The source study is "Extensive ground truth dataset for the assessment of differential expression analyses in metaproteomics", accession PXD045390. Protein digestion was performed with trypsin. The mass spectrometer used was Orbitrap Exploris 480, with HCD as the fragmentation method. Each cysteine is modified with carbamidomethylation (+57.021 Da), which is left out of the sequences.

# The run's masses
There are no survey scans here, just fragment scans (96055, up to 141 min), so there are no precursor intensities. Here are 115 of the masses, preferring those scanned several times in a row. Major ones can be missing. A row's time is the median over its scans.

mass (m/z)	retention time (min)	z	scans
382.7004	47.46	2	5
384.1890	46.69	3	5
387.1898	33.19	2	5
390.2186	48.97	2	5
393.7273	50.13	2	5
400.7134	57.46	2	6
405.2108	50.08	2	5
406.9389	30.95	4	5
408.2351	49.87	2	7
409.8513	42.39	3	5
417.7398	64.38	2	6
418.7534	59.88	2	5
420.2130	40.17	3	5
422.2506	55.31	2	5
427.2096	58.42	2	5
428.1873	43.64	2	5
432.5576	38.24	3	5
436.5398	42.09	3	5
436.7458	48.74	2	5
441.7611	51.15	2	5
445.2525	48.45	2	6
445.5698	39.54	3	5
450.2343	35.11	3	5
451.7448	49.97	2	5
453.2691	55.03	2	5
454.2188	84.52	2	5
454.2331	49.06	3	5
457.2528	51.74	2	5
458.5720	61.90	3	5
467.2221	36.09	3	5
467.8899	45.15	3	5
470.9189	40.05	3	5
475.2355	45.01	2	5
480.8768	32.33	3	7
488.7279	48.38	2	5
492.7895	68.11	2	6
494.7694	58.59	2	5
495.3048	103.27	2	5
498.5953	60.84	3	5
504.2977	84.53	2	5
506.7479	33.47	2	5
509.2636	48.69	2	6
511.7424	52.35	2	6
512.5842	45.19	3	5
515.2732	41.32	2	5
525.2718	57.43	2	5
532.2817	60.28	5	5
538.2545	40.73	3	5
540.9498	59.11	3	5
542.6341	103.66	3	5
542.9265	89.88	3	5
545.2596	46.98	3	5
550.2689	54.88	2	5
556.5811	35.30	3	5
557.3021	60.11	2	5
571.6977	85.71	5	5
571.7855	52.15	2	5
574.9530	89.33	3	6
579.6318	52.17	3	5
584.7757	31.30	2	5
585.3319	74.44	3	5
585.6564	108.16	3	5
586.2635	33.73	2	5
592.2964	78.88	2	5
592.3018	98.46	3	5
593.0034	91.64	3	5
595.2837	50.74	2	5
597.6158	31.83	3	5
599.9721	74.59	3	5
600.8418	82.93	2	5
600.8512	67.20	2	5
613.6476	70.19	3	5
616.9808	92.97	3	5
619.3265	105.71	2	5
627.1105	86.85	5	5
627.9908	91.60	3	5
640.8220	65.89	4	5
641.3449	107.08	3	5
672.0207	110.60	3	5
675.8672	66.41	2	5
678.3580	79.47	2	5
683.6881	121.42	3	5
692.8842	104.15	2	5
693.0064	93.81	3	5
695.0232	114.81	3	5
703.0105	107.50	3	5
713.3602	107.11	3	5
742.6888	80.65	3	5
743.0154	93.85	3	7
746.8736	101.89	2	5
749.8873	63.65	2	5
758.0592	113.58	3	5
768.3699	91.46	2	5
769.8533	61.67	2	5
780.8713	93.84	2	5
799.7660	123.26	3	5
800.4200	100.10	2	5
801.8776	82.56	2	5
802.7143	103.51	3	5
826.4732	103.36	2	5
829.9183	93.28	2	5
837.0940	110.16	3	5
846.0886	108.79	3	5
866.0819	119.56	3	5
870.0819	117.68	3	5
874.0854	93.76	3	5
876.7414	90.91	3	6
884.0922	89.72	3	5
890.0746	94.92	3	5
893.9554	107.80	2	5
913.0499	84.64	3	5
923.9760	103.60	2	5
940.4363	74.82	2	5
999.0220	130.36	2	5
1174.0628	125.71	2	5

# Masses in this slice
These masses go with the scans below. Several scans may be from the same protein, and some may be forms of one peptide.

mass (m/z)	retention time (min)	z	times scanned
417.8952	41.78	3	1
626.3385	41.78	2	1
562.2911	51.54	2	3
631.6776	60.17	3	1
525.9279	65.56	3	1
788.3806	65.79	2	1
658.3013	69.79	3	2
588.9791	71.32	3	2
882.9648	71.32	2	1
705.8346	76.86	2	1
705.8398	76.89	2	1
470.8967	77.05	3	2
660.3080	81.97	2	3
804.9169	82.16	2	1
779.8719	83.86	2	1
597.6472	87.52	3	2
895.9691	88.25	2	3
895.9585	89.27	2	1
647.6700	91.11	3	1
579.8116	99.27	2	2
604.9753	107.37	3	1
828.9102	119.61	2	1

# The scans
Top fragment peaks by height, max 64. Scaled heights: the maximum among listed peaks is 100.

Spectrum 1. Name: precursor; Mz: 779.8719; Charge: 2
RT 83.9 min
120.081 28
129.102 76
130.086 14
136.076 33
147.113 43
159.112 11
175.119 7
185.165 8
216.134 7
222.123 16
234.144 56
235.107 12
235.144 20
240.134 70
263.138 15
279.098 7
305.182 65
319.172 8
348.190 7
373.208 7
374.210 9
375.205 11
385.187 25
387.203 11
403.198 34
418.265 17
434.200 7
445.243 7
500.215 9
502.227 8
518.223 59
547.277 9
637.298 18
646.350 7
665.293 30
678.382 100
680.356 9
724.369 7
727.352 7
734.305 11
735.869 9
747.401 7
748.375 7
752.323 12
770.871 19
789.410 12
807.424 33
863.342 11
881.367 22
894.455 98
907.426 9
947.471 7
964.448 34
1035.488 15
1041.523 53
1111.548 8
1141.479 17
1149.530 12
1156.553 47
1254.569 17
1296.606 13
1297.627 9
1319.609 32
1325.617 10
Candidate sequences:
* [Gln->pyro-Glu]-QKYDFSEPYIASK 99%
Protein: Solute-binding component of ABC transporter (RL4634, Q1MAC1, Rhizobium johnstonii)
Annotation:
ion	m/z
immonium F	120.081
y1-H2O	129.102
y1-NH3	130.086
immonium Y	136.076
y1	147.113
y2-H2O	216.134
b2-H2O	222.123
y2	234.144
internal-FS	235.107
b2	240.134
internal-YD	279.098
y3	305.182
internal-YIA	348.190
internal-PYI	374.210
a3	375.205
b3-H2O	385.187
b3	403.198
y4	418.265
internal-PYIA	445.243
b4-H2O	500.215
b4	518.223
a5	637.298
b5	665.293
y6	678.382
b6	752.323
precursor-H2O^2	770.871
y7-H2O	789.410
y7	807.424
b7	881.367
y8	894.455
y9	1041.523
b9	1141.479
y10	1156.553
b10	1254.569
y11	1319.609
Likely interfering peptide: VYFNAGCTVLDSGR (2+), giving y1 175.119, b2 263.138, y3 319.172, y4 434.200, y6 646.350, y7 747.401, y8 907.426, y9 964.448, y10 1035.488, y11 1149.530, y12 1296.606

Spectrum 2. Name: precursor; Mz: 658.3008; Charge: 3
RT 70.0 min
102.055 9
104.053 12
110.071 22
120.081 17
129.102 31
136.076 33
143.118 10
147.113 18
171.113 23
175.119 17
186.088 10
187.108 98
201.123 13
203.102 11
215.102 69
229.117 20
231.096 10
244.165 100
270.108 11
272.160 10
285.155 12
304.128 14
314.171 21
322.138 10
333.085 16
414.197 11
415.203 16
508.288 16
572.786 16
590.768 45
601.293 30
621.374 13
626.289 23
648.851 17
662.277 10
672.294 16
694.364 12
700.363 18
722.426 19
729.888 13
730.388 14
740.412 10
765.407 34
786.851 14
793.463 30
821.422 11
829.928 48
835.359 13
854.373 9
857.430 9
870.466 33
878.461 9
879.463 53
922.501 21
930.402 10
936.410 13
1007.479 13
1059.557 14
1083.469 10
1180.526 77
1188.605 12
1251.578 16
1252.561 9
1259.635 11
Candidate sequences:
* IGTEGTYAPFTYHDESGK 99%
Protein: Solute-binding component of ABC transporter (RL4634, Q1MAC1, Rhizobium johnstonii)
Annotation:
ion	m/z
immonium E	102.055
immonium H	110.071
immonium F	120.081
y1-H2O	129.102
immonium Y	136.076
a2	143.118
y1	147.113
b2	171.113
y2-NH3	187.108
internal-TE-CO	203.102
internal-TE	231.096
a3	244.165
b3	272.160
internal-GTY-H2O	304.128
internal-GTY	322.138
y10^2	590.768
y11^2	626.289
y6	672.294
y14^2	786.851
y7	835.359
y17^2	930.402
y8	936.410
y9	1083.469
y10	1180.526
y11	1251.578
Likely interfering peptide: DVVEAAKAEHEATLAYVR (3+), giving y1 175.119, b2 215.102, b3 314.171, y4 508.288, y5 621.374, y8 922.501, y9 1059.557, y10 1188.605, y11 1259.635

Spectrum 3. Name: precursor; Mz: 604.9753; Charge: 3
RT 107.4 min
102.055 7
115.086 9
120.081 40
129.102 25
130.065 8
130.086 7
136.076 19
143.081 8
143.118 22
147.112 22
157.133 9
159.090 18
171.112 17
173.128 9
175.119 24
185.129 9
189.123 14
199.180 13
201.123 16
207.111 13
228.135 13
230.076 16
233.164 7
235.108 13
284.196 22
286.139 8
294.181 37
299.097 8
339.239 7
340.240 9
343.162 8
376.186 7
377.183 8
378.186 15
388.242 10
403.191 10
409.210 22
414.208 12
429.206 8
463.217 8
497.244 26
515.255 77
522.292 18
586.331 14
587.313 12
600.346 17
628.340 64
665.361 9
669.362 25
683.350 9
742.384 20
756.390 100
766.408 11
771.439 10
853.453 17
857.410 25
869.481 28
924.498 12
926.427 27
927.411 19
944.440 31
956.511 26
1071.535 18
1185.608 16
Candidate sequences:
* RADATINDSLSFLDFK 99%
Protein: Solute-binding component of ABC transporter (RL4634, Q1MAC1, Rhizobium johnstonii)
Annotation:
ion	m/z
immonium F	120.081
y1-H2O	129.102
y1-NH3	130.086
y1	147.112
internal-SL-CO	173.128
internal-SL	201.123
internal-SF-CO	207.111
internal-IN	228.135
internal-ND	230.076
internal-SF	235.108
y2	294.181
internal-IND	343.162
internal-FLD	376.186
y3	409.210
b4	414.208
b8^2	429.206
internal-SFLD	463.217
b5-H2O	497.244
b5	515.255
y4	522.292
a6	600.346
b6	628.340
y5	669.362
b7	742.384
y6	756.390
b8	857.410
y7	869.481
b9-H2O	926.427
b9-NH3	927.411
b9	944.440
y8	956.511
y9	1071.535
Likely interfering peptide: GDLAGLMTLYR (2+), giving y1 175.119, b3 286.139, y5 683.350, y7 853.453, y8 924.498

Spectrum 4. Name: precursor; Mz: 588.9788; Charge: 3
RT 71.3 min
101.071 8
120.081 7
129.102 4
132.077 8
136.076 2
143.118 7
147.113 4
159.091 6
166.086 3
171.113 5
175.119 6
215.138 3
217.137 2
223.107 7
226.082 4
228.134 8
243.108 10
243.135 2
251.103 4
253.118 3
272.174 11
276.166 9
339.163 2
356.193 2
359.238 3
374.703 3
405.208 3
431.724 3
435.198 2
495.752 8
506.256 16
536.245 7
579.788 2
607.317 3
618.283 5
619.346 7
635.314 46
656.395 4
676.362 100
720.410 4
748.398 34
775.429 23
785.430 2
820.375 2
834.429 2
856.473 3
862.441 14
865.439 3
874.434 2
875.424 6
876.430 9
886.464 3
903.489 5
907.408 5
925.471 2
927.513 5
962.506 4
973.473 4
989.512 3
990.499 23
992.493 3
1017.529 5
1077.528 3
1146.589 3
Candidate sequences:
* RYDTVINQVGITETR 99%
Protein: Solute-binding component of ABC transporter (RL4634, Q1MAC1, Rhizobium johnstonii)
Annotation:
ion	m/z
immonium Q	101.071
immonium Y	136.076
internal-GI-CO	143.118
internal-GI	171.113
y1	175.119
internal-IT	215.138
internal-IN	228.134
internal-NQ	243.108
y2	276.166
internal-INQ	356.193
b6^2	374.703
y3	405.208
b7^2	431.724
b3	435.198
b8^2	495.752
y4	506.256
b4	536.245
a5	607.317
b5-NH3	618.283
y5	619.346
b5	635.314
y6	676.362
b6	748.398
y7	775.429
b7	862.441
y8-NH3	886.464
y8	903.489
a8	962.506
b8-NH3	973.473
b8	990.499
y9	1017.529
b10	1146.589

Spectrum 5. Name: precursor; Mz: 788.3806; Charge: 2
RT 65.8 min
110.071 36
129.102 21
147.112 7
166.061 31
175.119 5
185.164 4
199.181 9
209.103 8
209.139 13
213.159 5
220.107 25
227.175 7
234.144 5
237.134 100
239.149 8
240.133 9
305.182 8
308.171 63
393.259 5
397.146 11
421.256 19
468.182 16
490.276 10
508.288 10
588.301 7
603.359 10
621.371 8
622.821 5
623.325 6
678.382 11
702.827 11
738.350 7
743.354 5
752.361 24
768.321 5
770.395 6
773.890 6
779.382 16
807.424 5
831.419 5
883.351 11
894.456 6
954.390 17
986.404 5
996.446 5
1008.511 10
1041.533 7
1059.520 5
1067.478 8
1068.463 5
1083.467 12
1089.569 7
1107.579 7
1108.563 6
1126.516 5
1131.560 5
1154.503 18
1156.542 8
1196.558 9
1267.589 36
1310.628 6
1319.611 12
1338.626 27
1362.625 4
Against scan 1, this peptide measures about 17.02 Da heavier. The peaks in common include scan 1's y2, y3, y6, y7, y8, y9, y10 and y11.
Candidate sequences:
* QKYDFSEPYIASK 90%
Protein: Solute-binding component of ABC transporter (RL4634, Q1MAC1, Rhizobium johnstonii)
Annotation:
ion	m/z
y1-H2O	129.102
y1	147.112
y2	234.144
b2-H2O	239.149
b2-NH3	240.133
y3	305.182
y6	678.382
precursor-H2O^2	779.382
y7	807.424
y8	894.456
y9	1041.533
y10	1156.542
y11	1319.611

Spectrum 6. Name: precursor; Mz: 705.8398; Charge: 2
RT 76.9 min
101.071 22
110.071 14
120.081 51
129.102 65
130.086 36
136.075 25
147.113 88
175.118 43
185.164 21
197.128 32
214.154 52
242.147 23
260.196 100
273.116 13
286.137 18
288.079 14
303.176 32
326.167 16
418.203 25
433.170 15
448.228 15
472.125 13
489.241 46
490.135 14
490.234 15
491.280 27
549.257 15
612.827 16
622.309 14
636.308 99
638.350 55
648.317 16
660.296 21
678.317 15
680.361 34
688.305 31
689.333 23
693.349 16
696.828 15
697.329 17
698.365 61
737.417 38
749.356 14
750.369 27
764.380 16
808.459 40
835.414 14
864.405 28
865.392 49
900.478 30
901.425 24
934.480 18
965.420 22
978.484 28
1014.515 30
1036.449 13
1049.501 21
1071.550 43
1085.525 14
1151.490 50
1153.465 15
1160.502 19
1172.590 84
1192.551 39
Candidate sequences:
* DGDDSIKSFADLK 99%
Protein: Solute-binding component of ABC transporter (RL4634, Q1MAC1, Rhizobium johnstonii)
Annotation:
ion	m/z
immonium F	120.081
y1-H2O	129.102
y1-NH3	130.086
y1	147.113
y2	260.196
b3	288.079
b5-H2O	472.125
b5	490.135
y12^2	648.317
y6	680.361
precursor-H2O^2	696.828
precursor-NH3^2	697.329
y7	808.459
b9	965.420
b10	1036.449
b11	1151.490

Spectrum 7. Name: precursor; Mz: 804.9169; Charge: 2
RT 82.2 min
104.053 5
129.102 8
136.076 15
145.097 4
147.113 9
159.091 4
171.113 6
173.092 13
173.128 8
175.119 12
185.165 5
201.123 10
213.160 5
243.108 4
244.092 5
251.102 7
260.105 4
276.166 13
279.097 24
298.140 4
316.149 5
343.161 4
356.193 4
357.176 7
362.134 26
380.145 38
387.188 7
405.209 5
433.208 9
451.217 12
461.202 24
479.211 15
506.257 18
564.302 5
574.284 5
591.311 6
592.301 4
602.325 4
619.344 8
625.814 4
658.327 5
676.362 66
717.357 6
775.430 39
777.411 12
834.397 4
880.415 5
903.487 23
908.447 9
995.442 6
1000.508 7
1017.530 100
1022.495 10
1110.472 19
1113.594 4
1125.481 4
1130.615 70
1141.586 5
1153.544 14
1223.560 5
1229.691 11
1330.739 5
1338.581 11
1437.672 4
Compared with scan 4, this peptide measures about 156.10 Da lighter. Shared peaks include that scan's y2, y3, y4, y5, y6, y7, y8 and y9. Moved by the same mass: scan 4's b3 to 279.097 (b2 here), b4 to 380.145 (b3 here), b5 to 479.211 (b4 here), b6 to 592.301 (b5 here), b8 to 834.397 (b7 here).
Candidate sequences:
* YDTVINQVGITETR 99%
Protein: Solute-binding component of ABC transporter (RL4634, Q1MAC1, Rhizobium johnstonii)
Annotation:
ion	m/z
immonium Y	136.076
internal-TV-CO	173.128
y1	175.119
internal-VI-CO	185.165
internal-TV	201.123
internal-VI	213.160
internal-NQ	243.108
a2	251.102
y2	276.166
b2	279.097
internal-DTV-H2O	298.140
internal-DTV	316.149
internal-INQ	356.193
b3-H2O	362.134
b3	380.145
y3	405.209
a4	451.217
b4-H2O	461.202
b4	479.211
y4	506.257
a5	564.302
b5-H2O	574.284
b5	592.301
y5	619.344
y6	676.362
y7	775.430
b7	834.397
y8	903.487
y9-NH3	1000.508
y9	1017.530
y10-NH3	1113.594
y10	1130.615
y11	1229.691
y12	1330.739
Likely interfering peptide: LGADVMNMSVGNSSVK (2+), giving y1 147.113, b2 171.113, b4 357.176, y6 591.311, y8 777.411, y9 908.447, y10 1022.495

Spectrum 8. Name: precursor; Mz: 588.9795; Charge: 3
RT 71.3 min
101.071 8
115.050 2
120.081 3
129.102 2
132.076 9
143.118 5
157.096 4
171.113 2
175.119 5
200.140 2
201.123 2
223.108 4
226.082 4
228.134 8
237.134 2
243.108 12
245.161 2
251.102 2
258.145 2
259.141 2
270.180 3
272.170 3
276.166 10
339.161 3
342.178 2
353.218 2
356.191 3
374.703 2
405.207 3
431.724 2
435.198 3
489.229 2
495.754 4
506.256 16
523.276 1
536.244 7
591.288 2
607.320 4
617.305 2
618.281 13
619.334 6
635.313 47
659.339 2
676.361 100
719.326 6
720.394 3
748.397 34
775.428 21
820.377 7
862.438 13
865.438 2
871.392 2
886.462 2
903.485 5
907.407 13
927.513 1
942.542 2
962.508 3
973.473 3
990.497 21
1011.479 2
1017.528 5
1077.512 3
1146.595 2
The same precursor as scan 4 and at about the same time. Recurring here: scan 4's y2, y3, y4, y5, y6, y7, y8 and y9.
Candidate sequences:
* RYDTVINQVGITETR 99%
Protein: Solute-binding component of ABC transporter (RL4634, Q1MAC1, Rhizobium johnstonii)
Annotation:
ion	m/z
immonium Q	101.071
internal-GI-CO	143.118
internal-GI	171.113
y1	175.119
internal-IN-CO	200.140
internal-TV	201.123
internal-IN	228.134
internal-NQ	243.108
y2-NH3	259.141
y2	276.166
internal-NQV	342.178
internal-INQ	356.191
b6^2	374.703
y3	405.207
b7^2	431.724
b3	435.198
y4-NH3	489.229
b8^2	495.754
y4	506.256
b4	536.244
a5	607.320
b5-H2O	617.305
b5-NH3	618.281
y5	619.334
b5	635.313
y6-NH3	659.339
y6	676.361
b6	748.397
y7	775.428
b7	862.438
y8-NH3	886.462
y8	903.485
a8	962.508
b8-NH3	973.473
b8	990.497
y9	1017.528
b10	1146.595
Likely interfering peptide: VGLSTTPCWR (2+), giving b2 157.096, b3 270.180, y5 719.326, y6 820.377, y7 907.407, y9 1077.512

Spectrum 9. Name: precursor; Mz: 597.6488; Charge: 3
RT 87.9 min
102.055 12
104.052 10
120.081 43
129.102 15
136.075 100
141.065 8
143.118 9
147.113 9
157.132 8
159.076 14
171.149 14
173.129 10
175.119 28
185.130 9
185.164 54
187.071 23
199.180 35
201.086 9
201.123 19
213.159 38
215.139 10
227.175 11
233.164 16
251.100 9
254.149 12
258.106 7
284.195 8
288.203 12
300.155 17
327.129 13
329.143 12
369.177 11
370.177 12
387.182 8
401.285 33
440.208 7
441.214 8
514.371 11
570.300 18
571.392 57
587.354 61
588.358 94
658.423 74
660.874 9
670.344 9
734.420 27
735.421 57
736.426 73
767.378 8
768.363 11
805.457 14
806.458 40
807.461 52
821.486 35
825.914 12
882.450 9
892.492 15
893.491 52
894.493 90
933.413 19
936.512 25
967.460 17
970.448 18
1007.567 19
Candidate sequences:
* IVAEQENADYSGIIIR 99%
Protein: Solute-binding component of ABC transporter (RL4634, Q1MAC1, Rhizobium johnstonii)
Annotation:
ion	m/z
immonium E	102.055
immonium Y	136.075
y1	175.119
a2	185.164
b2	213.159
b3	284.195
y2	288.203
internal-AEQ	329.143
y3	401.285
y4	514.371
y5	571.392
y6	658.423
b6	670.344
y7	821.486
y8	936.512
b9	970.448
Likely interfering peptide: ADLSAFPITTR (2+), giving b2 187.071, b3 300.155, y5 587.354, y6 734.420, y7 805.457, y8 892.492

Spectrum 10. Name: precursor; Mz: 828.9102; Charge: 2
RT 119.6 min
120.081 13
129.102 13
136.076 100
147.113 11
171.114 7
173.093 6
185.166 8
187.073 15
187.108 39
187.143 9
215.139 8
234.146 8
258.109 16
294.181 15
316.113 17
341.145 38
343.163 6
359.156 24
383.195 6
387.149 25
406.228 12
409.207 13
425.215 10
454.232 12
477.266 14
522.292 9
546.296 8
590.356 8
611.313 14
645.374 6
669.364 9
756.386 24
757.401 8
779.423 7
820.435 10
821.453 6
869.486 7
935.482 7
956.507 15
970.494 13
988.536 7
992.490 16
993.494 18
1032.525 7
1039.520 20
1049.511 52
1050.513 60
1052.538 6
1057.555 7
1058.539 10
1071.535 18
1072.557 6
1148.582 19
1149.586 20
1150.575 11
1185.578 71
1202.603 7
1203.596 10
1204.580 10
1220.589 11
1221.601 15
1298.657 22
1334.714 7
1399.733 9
Compared with scan 3, this peptide measures about 156.10 Da lighter. Shared peaks include that scan's y2, y3, y4, y5, y6, y7, y8 and y9. Moved by the same mass: that scan's b4 to 258.109 (b3 here), b5 to 359.156 (b4 here).
Candidate sequences:
* ADATINDSLSFLDFK 99%
Protein: Solute-binding component of ABC transporter (RL4634, Q1MAC1, Rhizobium johnstonii)
Annotation:
ion	m/z
immonium F	120.081
y1-H2O	129.102
y1	147.113
b2	187.073
b3	258.109
y2	294.181
b4-H2O	341.145
internal-IND	343.163
b4	359.156
y3	409.207
b5-H2O	454.232
y4	522.292
y5	669.364
y6	756.386
y7	869.486
y8	956.507
y9	1071.535
y10	1185.578
y11	1298.657
Likely interfering peptide: LTGPLQCSLSYLVGGDTEIATASK (3+), giving b2 215.139, y2 234.146, y4 406.228, y5 477.266, y8 820.435, y10 992.490, y11 1049.511, y12 1148.582

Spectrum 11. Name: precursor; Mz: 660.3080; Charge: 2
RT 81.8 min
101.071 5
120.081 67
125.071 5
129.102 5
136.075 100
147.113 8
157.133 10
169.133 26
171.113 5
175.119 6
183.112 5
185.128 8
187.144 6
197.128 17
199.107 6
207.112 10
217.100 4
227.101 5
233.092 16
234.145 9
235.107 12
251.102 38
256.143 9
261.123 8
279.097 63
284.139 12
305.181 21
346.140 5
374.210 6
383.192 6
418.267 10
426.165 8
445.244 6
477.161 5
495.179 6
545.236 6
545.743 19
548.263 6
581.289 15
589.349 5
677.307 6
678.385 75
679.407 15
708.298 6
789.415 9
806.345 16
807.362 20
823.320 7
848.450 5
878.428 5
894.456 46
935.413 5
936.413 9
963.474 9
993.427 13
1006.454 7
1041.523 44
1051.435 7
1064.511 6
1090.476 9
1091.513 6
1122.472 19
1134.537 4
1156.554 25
Compared with scan 5, this peptide measures about 256.15 Da lighter. The peaks in common include scan 5's y1, y2, y3, y6, y8, y9 and y10.
Candidate sequences:
* YDFSEPYIASK 99%
Protein: Solute-binding component of ABC transporter (RL4634, Q1MAC1, Rhizobium johnstonii)
Annotation:
ion	m/z
immonium F	120.081
y1-H2O	129.102
immonium Y	136.075
y1	147.113
internal-IA-CO	157.133
internal-IA	185.128
internal-EP-CO	199.107
internal-FS-CO	207.112
internal-EP	227.101
y2	234.145
internal-FS	235.107
a2	251.102
internal-PY	261.123
b2	279.097
y3	305.181
internal-PYI	374.210
y4	418.267
b3	426.165
internal-PYIA	445.244
y6	678.385
y7-H2O	789.415
y8	894.456
y9	1041.523
y10	1156.554

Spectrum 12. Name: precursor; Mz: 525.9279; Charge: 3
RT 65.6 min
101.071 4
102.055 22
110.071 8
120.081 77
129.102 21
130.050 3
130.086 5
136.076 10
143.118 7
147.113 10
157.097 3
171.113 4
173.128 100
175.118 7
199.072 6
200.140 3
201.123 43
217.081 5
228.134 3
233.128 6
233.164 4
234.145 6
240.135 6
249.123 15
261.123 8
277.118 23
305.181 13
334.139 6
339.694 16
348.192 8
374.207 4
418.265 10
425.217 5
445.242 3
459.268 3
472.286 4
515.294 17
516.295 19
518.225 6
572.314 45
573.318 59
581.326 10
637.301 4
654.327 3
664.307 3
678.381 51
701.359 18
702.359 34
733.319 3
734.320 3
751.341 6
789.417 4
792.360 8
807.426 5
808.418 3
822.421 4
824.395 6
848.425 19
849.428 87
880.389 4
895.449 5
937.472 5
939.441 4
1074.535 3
The same neutral mass as scan 5, in a different charge state and at about the same time. The peaks in common include scan 5's y1, y2, y3, y6 and y7.
Candidate sequences:
* QKYDFSEPYIASK 99%
Protein: Solute-binding component of ABC transporter (RL4634, Q1MAC1, Rhizobium johnstonii)
Annotation:
ion	m/z
a1	101.071
immonium E	102.055
b2-H2O^2	120.081
y1-H2O	129.102
y1-NH3	130.086
immonium Y	136.076
y1	147.113
y4-NH3^2	201.123
y2	234.145
b2-NH3	240.135
y3	305.181
y6^2	339.694
internal-PYI	374.207
y4	418.265
internal-PYIA	445.242
b4-NH3	518.225
y5	581.326
b5-H2O	664.307
y6	678.381
b6-H2O	751.341
y7-H2O	789.417
y7	807.426
b7-H2O	880.389
Likely interfering peptide: SIFEGPGSVR (2+), giving y1 175.118, b3 348.192, y5 515.294, y6 572.314, y7 701.359, y8 848.425

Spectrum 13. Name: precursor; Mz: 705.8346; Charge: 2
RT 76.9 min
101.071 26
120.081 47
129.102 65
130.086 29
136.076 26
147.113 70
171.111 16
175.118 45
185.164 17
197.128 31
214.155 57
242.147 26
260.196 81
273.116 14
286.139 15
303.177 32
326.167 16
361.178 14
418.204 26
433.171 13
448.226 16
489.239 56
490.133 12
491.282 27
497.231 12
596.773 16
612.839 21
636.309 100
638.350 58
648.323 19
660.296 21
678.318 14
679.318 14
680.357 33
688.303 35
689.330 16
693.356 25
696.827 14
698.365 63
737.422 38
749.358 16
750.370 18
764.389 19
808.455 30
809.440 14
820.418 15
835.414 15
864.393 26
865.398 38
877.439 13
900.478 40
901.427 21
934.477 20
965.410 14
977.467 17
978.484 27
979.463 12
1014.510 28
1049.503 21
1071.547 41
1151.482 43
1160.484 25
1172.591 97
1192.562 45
The same precursor as scan 6 and at about the same time. Recurring here: that scan's b5, b9, b11, y1, y2, y6, y7 and y12^2.
Candidate sequences:
* DGDDSIKSFADLK 90%
Protein: Solute-binding component of ABC transporter (RL4634, Q1MAC1, Rhizobium johnstonii)
Annotation:
ion	m/z
immonium F	120.081
y1-H2O	129.102
y1-NH3	130.086
y1	147.113
y2	260.196
b5	490.133
y12^2	648.323
y6	680.357
precursor-H2O^2	696.827
y7	808.455
b9	965.410
b11	1151.482

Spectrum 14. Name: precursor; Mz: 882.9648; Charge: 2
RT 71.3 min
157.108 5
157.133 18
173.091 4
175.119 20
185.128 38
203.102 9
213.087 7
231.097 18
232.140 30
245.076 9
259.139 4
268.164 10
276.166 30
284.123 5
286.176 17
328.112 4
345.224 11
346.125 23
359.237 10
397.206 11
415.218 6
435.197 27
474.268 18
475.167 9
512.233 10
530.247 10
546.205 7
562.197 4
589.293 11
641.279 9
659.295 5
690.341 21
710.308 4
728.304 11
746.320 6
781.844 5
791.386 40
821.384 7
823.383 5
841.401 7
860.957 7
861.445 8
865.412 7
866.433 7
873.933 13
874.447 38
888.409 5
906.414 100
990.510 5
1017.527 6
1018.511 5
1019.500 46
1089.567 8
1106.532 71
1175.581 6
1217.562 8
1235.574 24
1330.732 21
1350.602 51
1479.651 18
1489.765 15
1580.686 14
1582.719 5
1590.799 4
The same neutral mass as scan 4, at another charge and at about the same time. The peaks in common include scan 4's b3, b8, y1, y2 and y9.
Candidate sequences:
* RYDTVINQVGITETR 90%
Protein: Solute-binding component of ABC transporter (RL4634, Q1MAC1, Rhizobium johnstonii)
Annotation:
ion	m/z
y1-H2O	157.108
y1	175.119
y2-NH3	259.139
y2	276.166
b3	435.197
precursor-NH3^2	874.447
b8	990.510
y9	1017.527
b9	1089.567
y12	1330.732
b13	1489.765
b14	1590.799
Likely interfering peptide: LATEDESIDTTDEIGR (2+), giving b2 185.128, y2 232.140, b3 286.176, y3 345.224, b4 415.218, y4 474.268, b5 530.247, y5 589.293, y6 690.341, b7 746.320, y7 791.386, y8 906.414, y9 1019.500, y10 1106.532, y11 1235.574, y12 1350.602, y13 1479.651, y14 1580.686

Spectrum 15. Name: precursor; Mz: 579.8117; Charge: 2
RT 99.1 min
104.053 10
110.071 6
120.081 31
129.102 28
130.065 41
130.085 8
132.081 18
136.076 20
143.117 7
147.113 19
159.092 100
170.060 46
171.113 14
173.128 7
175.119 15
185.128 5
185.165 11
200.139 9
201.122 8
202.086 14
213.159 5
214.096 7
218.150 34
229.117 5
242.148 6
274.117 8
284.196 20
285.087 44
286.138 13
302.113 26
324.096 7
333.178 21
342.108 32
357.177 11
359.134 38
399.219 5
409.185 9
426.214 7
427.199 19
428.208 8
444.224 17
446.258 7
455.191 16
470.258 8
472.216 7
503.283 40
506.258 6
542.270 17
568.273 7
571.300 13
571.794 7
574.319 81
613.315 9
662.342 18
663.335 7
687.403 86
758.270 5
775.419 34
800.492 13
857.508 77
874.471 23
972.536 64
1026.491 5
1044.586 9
Candidate sequences:
* WDGLIAGLDAK 99%
Protein: Solute-binding component of ABC transporter (RL4634, Q1MAC1, Rhizobium johnstonii)
Annotation:
ion	m/z
y1-H2O	129.102
y1-NH3	130.085
internal-GL-CO	143.117
y1	147.113
immonium W	159.092
internal-GL	171.113
internal-IA	185.128
y2-H2O	200.139
y2-NH3	201.122
y2	218.150
internal-LD	229.117
internal-IAG	242.148
a2	274.117
internal-GLI	284.196
internal-DGL	286.138
b2	302.113
y3	333.178
internal-AGLD	357.177
b3	359.134
a4	444.224
y4	446.258
b4	472.216
y5	503.283
precursor-NH3^2	571.300
y6	574.319
y7	687.403
y8	800.492
y9	857.508
y10	972.536

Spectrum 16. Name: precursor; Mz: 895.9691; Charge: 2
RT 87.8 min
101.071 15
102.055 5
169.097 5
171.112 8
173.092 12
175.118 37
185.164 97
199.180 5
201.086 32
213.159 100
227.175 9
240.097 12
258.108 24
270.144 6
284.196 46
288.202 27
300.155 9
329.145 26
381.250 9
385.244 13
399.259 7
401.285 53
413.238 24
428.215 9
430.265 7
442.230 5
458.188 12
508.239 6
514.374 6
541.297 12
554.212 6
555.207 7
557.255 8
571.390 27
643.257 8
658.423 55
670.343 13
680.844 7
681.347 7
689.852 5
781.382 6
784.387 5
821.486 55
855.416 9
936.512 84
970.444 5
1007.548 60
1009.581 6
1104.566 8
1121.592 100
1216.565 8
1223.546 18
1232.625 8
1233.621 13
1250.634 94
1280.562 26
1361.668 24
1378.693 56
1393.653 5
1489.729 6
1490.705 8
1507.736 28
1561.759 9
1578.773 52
The same neutral mass as scan 9, in a different charge state and at about the same time. Shared peaks include that scan's y1, y2, y3, y4, y5, y6, y7 and y8.
Candidate sequences:
* IVAEQENADYSGIIIR 99%
Protein: Solute-binding component of ABC transporter (RL4634, Q1MAC1, Rhizobium johnstonii)
Annotation:
ion	m/z
immonium Q	101.071
immonium E	102.055
internal-VA	171.112
internal-AE-CO	173.092
y1	175.118
a2	185.164
internal-AE	201.086
b2	213.159
internal-EQ-H2O	240.097
internal-EQ	258.108
b3	284.196
y2	288.202
internal-VAE	300.155
internal-AEQ	329.145
a4	385.244
y3	401.285
b4	413.238
internal-VAEQ	428.215
internal-AEQE	458.188
y4	514.374
b5	541.297
y5	571.390
y6	658.423
b6	670.343
y12-H2O^2	680.844
y12-H2O^2 M+1	681.347
y12^2	689.852
y14-NH3^2	781.382
b7	784.387
y7	821.486
b8	855.416
y8	936.512
b9	970.444
y9	1007.548
y10-NH3	1104.566
y10	1121.592
y11-H2O	1232.625
y11	1250.634
y12-NH3	1361.668
y12	1378.693
y13-H2O	1489.729
y13-NH3	1490.705
y13	1507.736
y14	1578.773
Likely interfering peptide: ILATLGPASSEESM[Oxidation]IEK (2+), giving b2 227.175, b4 399.259, y11 1223.546, y12 1280.562, y13 1393.653

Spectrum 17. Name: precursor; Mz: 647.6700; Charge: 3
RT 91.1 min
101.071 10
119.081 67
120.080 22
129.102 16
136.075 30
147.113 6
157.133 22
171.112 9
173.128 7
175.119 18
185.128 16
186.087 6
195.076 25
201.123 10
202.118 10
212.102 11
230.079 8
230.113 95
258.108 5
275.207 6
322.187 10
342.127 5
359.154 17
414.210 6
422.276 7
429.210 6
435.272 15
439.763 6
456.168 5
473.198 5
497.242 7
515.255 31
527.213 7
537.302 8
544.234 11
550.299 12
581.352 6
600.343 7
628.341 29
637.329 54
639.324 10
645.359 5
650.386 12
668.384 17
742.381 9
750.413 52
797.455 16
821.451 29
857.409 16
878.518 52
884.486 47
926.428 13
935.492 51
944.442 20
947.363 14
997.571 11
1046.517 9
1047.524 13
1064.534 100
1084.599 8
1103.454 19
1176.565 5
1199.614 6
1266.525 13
Relative to scan 3, the neutral mass is about 128.08 Da heavier. Shared peaks include scan 3's b4, b5, b6, b7, b8, b8^2, b9 and y1. Shifted by that mass: that scan's y2 to 422.276 (y3 here), y3 to 537.302 (y4 here), y4 to 650.386 (y5 here), y5 to 797.455 (y6 here), y6 to 884.486 (y7 here).
Candidate sequences:
* RADATINDSLSFLDFKK 90%
Protein: Solute-binding component of ABC transporter (RL4634, Q1MAC1, Rhizobium johnstonii)
Annotation:
ion	m/z
immonium F	120.080
y1-H2O	129.102
y1	147.113
internal-ADA	258.108
y2	275.207
b4	414.210
y3	422.276
b8^2	429.210
b5-H2O	497.242
b5	515.255
y4	537.302
a6	600.343
b6	628.341
y5	650.386
b7	742.381
y6	797.455
b8	857.409
y7	884.486
b9-H2O	926.428
b9	944.442
y8	997.571
y9	1084.599
Likely interfering peptide: TQENALSDIFR (2+), giving y1 175.119, b2 230.113, y2 322.187, b3 359.154, y3 435.272, b4 473.198, b5 544.234, y4 550.299, y5 637.329, y6 750.413, y7 821.451, y8 935.492, y9 1064.534

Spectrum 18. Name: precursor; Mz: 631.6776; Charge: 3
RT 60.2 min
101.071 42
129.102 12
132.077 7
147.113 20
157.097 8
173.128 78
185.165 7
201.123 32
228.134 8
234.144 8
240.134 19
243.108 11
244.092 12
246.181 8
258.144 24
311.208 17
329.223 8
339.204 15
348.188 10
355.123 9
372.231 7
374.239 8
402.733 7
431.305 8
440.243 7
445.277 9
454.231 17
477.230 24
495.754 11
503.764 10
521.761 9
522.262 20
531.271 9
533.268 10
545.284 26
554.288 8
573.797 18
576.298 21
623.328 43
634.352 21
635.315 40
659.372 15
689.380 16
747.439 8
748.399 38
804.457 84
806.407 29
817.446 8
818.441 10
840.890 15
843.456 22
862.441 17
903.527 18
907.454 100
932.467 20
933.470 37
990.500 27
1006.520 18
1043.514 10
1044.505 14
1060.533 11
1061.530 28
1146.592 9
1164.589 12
Relative to scan 8, this peptide measures about 128.09 Da heavier. The peaks in common include that scan's b5, b6, b7, b8, b8^2 and b10. Moved by the same mass: that scan's y4 to 634.352 (y5 here), y5 to 747.439 (y6 here), y6 to 804.457 (y7 here), y7 to 903.527 (y8 here).
Candidate sequences:
* RYDTVINQVGITETRK 99%
Protein: Solute-binding component of ABC transporter (RL4634, Q1MAC1, Rhizobium johnstonii)
Annotation:
ion	m/z
immonium Q	101.071
y1-H2O	129.102
y1	147.113
y7^2	402.733
b8^2	495.754
b9^2	545.284
b10^2	573.797
y5	634.352
b5	635.315
y6	747.439
b6	748.399
y7	804.457
b7	862.441
y8	903.527
b8	990.500
b10	1146.592
Likely interfering peptide: VGTVTM[Oxidation]DVAGAVK (2+), giving b2 157.097, y2 246.181, b3 258.144, y4 374.239, y5 445.277, y7 659.372, y8 806.407, y9 907.454, y10 1006.520, y12 1164.589

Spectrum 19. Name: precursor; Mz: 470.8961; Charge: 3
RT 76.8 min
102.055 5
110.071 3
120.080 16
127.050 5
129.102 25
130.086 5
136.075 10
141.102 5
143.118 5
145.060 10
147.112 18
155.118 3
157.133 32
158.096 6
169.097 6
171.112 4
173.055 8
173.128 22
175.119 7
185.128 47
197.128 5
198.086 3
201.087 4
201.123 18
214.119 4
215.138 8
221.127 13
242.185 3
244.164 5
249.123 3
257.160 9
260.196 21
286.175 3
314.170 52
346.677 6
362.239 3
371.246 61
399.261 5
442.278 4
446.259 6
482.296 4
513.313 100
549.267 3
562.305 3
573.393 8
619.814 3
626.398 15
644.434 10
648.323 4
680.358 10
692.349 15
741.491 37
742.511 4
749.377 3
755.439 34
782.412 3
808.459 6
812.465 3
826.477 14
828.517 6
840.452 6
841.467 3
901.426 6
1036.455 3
The same neutral mass as scan 6, at another charge and at about the same time. The peaks in common include scan 6's b10, y1, y2, y6, y7 and y12^2.
Candidate sequences:
* DGDDSIKSFADLK 90%
Protein: Solute-binding component of ABC transporter (RL4634, Q1MAC1, Rhizobium johnstonii)
Annotation:
ion	m/z
immonium F	120.080
y1-H2O	129.102
y1-NH3	130.086
a2	145.060
y1	147.112
b2	173.055
y2-H2O	242.185
y2	260.196
y4	446.259
y10^2	562.305
y11^2	619.814
y12^2	648.323
y6	680.358
y7	808.459
b10	1036.455
Likely interfering peptide: LAEIPGLAR (2+), giving y1 175.119, b2 185.128, b3 314.170, y5 513.313, y6 626.398, y7 755.439, y8 826.477

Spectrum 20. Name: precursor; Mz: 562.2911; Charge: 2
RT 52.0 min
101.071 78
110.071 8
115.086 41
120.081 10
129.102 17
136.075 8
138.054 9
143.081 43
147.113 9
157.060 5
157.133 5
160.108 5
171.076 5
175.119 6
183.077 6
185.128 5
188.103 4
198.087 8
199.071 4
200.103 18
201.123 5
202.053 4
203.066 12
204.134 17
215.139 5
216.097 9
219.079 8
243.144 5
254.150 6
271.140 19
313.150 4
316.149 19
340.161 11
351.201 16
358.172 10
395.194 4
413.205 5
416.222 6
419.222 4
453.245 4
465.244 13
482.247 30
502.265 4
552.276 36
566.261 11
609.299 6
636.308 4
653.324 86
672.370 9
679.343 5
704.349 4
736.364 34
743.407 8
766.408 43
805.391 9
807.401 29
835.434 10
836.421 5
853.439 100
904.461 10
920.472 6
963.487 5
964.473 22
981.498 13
Candidate sequences:
* AAQSLTSNFGK 99%
Protein: Solute-binding component of ABC transporter (RL4634, Q1MAC1, Rhizobium johnstonii)
Annotation:
ion	m/z
immonium Q	101.071
a2	115.086
immonium F	120.081
y1-H2O	129.102
b2	143.081
y1	147.113
internal-QS-CO	188.103
internal-QS-H2O	198.087
internal-AQ	200.103
internal-SL	201.123
y2	204.134
internal-LT	215.139
internal-QS	216.097
a3	243.144
b3	271.140
b4-H2O	340.161
y3	351.201
b4	358.172
b5-H2O	453.245
y4	465.244
y9-H2O^2	482.247
y5	552.276
y6	653.324
y7	766.408
y8-H2O	835.434
y8-NH3	836.421
y8	853.439
y9-H2O	963.487
y9-NH3	964.473
y9	981.498
Likely interfering peptide: SDLAGIM[Oxidation]ASNK (2+), giving b2 203.066, b3 316.149, y4 419.222, y5 566.261, y6 679.343, y7 736.364, y8 807.401

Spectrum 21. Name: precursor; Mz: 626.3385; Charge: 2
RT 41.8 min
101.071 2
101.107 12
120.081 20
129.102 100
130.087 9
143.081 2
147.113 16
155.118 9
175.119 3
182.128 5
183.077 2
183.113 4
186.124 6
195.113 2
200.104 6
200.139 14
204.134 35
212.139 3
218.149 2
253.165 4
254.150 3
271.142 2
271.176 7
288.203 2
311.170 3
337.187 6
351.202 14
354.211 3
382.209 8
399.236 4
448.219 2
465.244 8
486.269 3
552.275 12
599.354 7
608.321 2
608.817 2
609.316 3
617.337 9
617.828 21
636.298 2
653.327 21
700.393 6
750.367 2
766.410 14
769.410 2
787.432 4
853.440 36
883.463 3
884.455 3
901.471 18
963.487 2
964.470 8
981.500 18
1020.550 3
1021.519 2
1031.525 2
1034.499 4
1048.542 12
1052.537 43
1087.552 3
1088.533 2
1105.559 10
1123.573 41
Compared with scan 20, the neutral mass is about 128.09 Da heavier. Recurring here: scan 20's y2, y3, y4, y5, y6, y7, y8 and y9. Shifted by that mass: scan 20's b2 to 271.176 (b3 here), b3 to 399.236 (b4 here), b4 to 486.269 (b5 here).
Candidate sequences:
* KAAQSLTSNFGK 99%
Protein: Solute-binding component of ABC transporter (RL4634, Q1MAC1, Rhizobium johnstonii)
Annotation:
ion	m/z
immonium Q	101.071
a1	101.107
immonium F	120.081
y1-H2O	129.102
y1-NH3	130.087
internal-AA	143.081
y1	147.113
b2-H2O	182.128
b2-NH3	183.113
y2-H2O	186.124
internal-AQ	200.104
b2	200.139
y2	204.134
b3-H2O	253.165
b3-NH3	254.150
internal-AAQ	271.142
b3	271.176
y3	351.202
b4-NH3	382.209
b4	399.236
y4-NH3	448.219
y4	465.244
b5	486.269
y5	552.275
b6	599.354
precursor-H2O^2	617.337
precursor-NH3^2	617.828
y6-NH3	636.298
y6	653.327
b7	700.393
y7	766.410
b8	787.432
y8	853.440
b9-H2O	883.463
b9-NH3	884.455
b9	901.471
y9-H2O	963.487
y9-NH3	964.470
y9	981.500
a10	1020.550
b10-NH3	1031.525
b10	1048.542
y10	1052.537
b11-H2O	1087.552
b11-NH3	1088.533
b11	1105.559
y11	1123.573

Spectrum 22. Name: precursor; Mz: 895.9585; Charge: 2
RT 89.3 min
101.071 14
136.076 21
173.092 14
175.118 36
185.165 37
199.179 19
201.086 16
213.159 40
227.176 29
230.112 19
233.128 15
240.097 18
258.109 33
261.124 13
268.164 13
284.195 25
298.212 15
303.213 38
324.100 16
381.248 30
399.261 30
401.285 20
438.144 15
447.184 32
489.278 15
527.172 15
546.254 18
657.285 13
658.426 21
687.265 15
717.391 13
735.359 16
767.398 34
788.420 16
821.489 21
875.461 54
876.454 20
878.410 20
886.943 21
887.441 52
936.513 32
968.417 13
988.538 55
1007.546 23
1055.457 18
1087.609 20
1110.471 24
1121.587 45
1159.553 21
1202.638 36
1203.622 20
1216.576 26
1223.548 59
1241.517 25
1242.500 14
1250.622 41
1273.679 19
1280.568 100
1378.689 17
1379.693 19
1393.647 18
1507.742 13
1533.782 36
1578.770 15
The same precursor as scan 16. The peaks in common include scan 16's y7, y8, y9, y10, y11, y12, y13 and y14.
Candidate sequences:
* IVAEQENADYSGIIIR 90%
Protein: Solute-binding component of ABC transporter (RL4634, Q1MAC1, Rhizobium johnstonii)
Annotation:
ion	m/z
immonium Q	101.071
immonium Y	136.076
y1	175.118
a2	185.165
b2	213.159
b3	284.195
y3	401.285
y6	658.426
y7	821.489
precursor-NH3^2	887.441
y8	936.513
y9	1007.546
y10	1121.587
y11	1250.622
y12	1378.689
y12 M+1	1379.693
y13	1507.742
y14	1578.770

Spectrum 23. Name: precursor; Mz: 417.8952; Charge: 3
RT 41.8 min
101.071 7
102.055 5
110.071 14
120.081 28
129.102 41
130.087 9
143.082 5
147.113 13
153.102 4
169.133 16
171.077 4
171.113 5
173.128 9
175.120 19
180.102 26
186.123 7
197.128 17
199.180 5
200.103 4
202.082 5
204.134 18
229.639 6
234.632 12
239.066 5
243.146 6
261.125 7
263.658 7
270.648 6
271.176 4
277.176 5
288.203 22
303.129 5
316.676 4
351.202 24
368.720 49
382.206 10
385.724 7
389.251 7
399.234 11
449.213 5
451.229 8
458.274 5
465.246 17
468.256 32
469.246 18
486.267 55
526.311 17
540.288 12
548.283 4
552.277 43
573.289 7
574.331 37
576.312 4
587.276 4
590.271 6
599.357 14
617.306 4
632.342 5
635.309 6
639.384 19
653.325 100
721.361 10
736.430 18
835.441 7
The same neutral mass as scan 21, at another charge and at about the same time. Recurring here: that scan's b4, b5, y1, y2, y3, y4, y5 and y6.
Candidate sequences:
* KAAQSLTSNFGK 99%
Protein: Solute-binding component of ABC transporter (RL4634, Q1MAC1, Rhizobium johnstonii)
Annotation:
ion	m/z
immonium Q	101.071
immonium F	120.081
y1-H2O	129.102
y1-NH3	130.087
internal-AA	143.082
y1	147.113
y2-H2O	186.123
internal-AQ	200.103
internal-SN	202.082
y2	204.134
b5-H2O^2	234.632
b3	271.176
internal-TSN	303.129
y3	351.202
b4-NH3	382.206
b4	399.234
a5	458.274
y4	465.246
b5-H2O	468.256
b5	486.267
y5	552.277
y6-H2O	635.309
y6	653.325

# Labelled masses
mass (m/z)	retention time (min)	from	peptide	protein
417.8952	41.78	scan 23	KAAQSLTSNFGK	Solute-binding component of ABC transporter (Q1MAC1)
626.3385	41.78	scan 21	KAAQSLTSNFGK	Solute-binding component of ABC transporter (Q1MAC1)
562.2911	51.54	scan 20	AAQSLTSNFGK	Solute-binding component of ABC transporter (Q1MAC1)
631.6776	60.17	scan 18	RYDTVINQVGITETRK	Solute-binding component of ABC transporter (Q1MAC1)
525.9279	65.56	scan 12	QKYDFSEPYIASK	Solute-binding component of ABC transporter (Q1MAC1)
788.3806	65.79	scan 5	QKYDFSEPYIASK	Solute-binding component of ABC transporter (Q1MAC1)
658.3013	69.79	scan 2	IGTEGTYAPFTYHDESGK	Solute-binding component of ABC transporter (Q1MAC1)
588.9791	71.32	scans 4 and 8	RYDTVINQVGITETR	Solute-binding component of ABC transporter (Q1MAC1)
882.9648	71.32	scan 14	RYDTVINQVGITETR	Solute-binding component of ABC transporter (Q1MAC1)
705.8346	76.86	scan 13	DGDDSIKSFADLK	Solute-binding component of ABC transporter (Q1MAC1)
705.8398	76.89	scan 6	DGDDSIKSFADLK	Solute-binding component of ABC transporter (Q1MAC1)
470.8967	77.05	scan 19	DGDDSIKSFADLK	Solute-binding component of ABC transporter (Q1MAC1)
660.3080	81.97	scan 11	YDFSEPYIASK	Solute-binding component of ABC transporter (Q1MAC1)
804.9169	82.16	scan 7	YDTVINQVGITETR	Solute-binding component of ABC transporter (Q1MAC1)
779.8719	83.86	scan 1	[Gln->pyro-Glu]-QKYDFSEPYIASK	Solute-binding component of ABC transporter (Q1MAC1)
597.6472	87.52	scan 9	IVAEQENADYSGIIIR	Solute-binding component of ABC transporter (Q1MAC1)
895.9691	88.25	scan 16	IVAEQENADYSGIIIR	Solute-binding component of ABC transporter (Q1MAC1)
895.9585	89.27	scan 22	IVAEQENADYSGIIIR	Solute-binding component of ABC transporter (Q1MAC1)
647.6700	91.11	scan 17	RADATINDSLSFLDFKK	Solute-binding component of ABC transporter (Q1MAC1)
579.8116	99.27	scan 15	WDGLIAGLDAK	Solute-binding component of ABC transporter (Q1MAC1)
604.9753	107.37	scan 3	RADATINDSLSFLDFK	Solute-binding component of ABC transporter (Q1MAC1)
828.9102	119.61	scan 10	ADATINDSLSFLDFK	Solute-binding component of ABC transporter (Q1MAC1)

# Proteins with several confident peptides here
- Scans 1, 2, 3, 4, 5, 6, 7, 8, 9, 10, 11, 12, 13, 14, 15, 16, 17, 18, 19, 20, 21, 22 and 23: 14 peptides of Solute-binding component of ABC transporter (RL4634, Q1MAC1, Rhizobium johnstonii). These scans cover residues 38-55, 82-121, 128-140, 143-154, 180-196 and 205-220 of its 257 residues.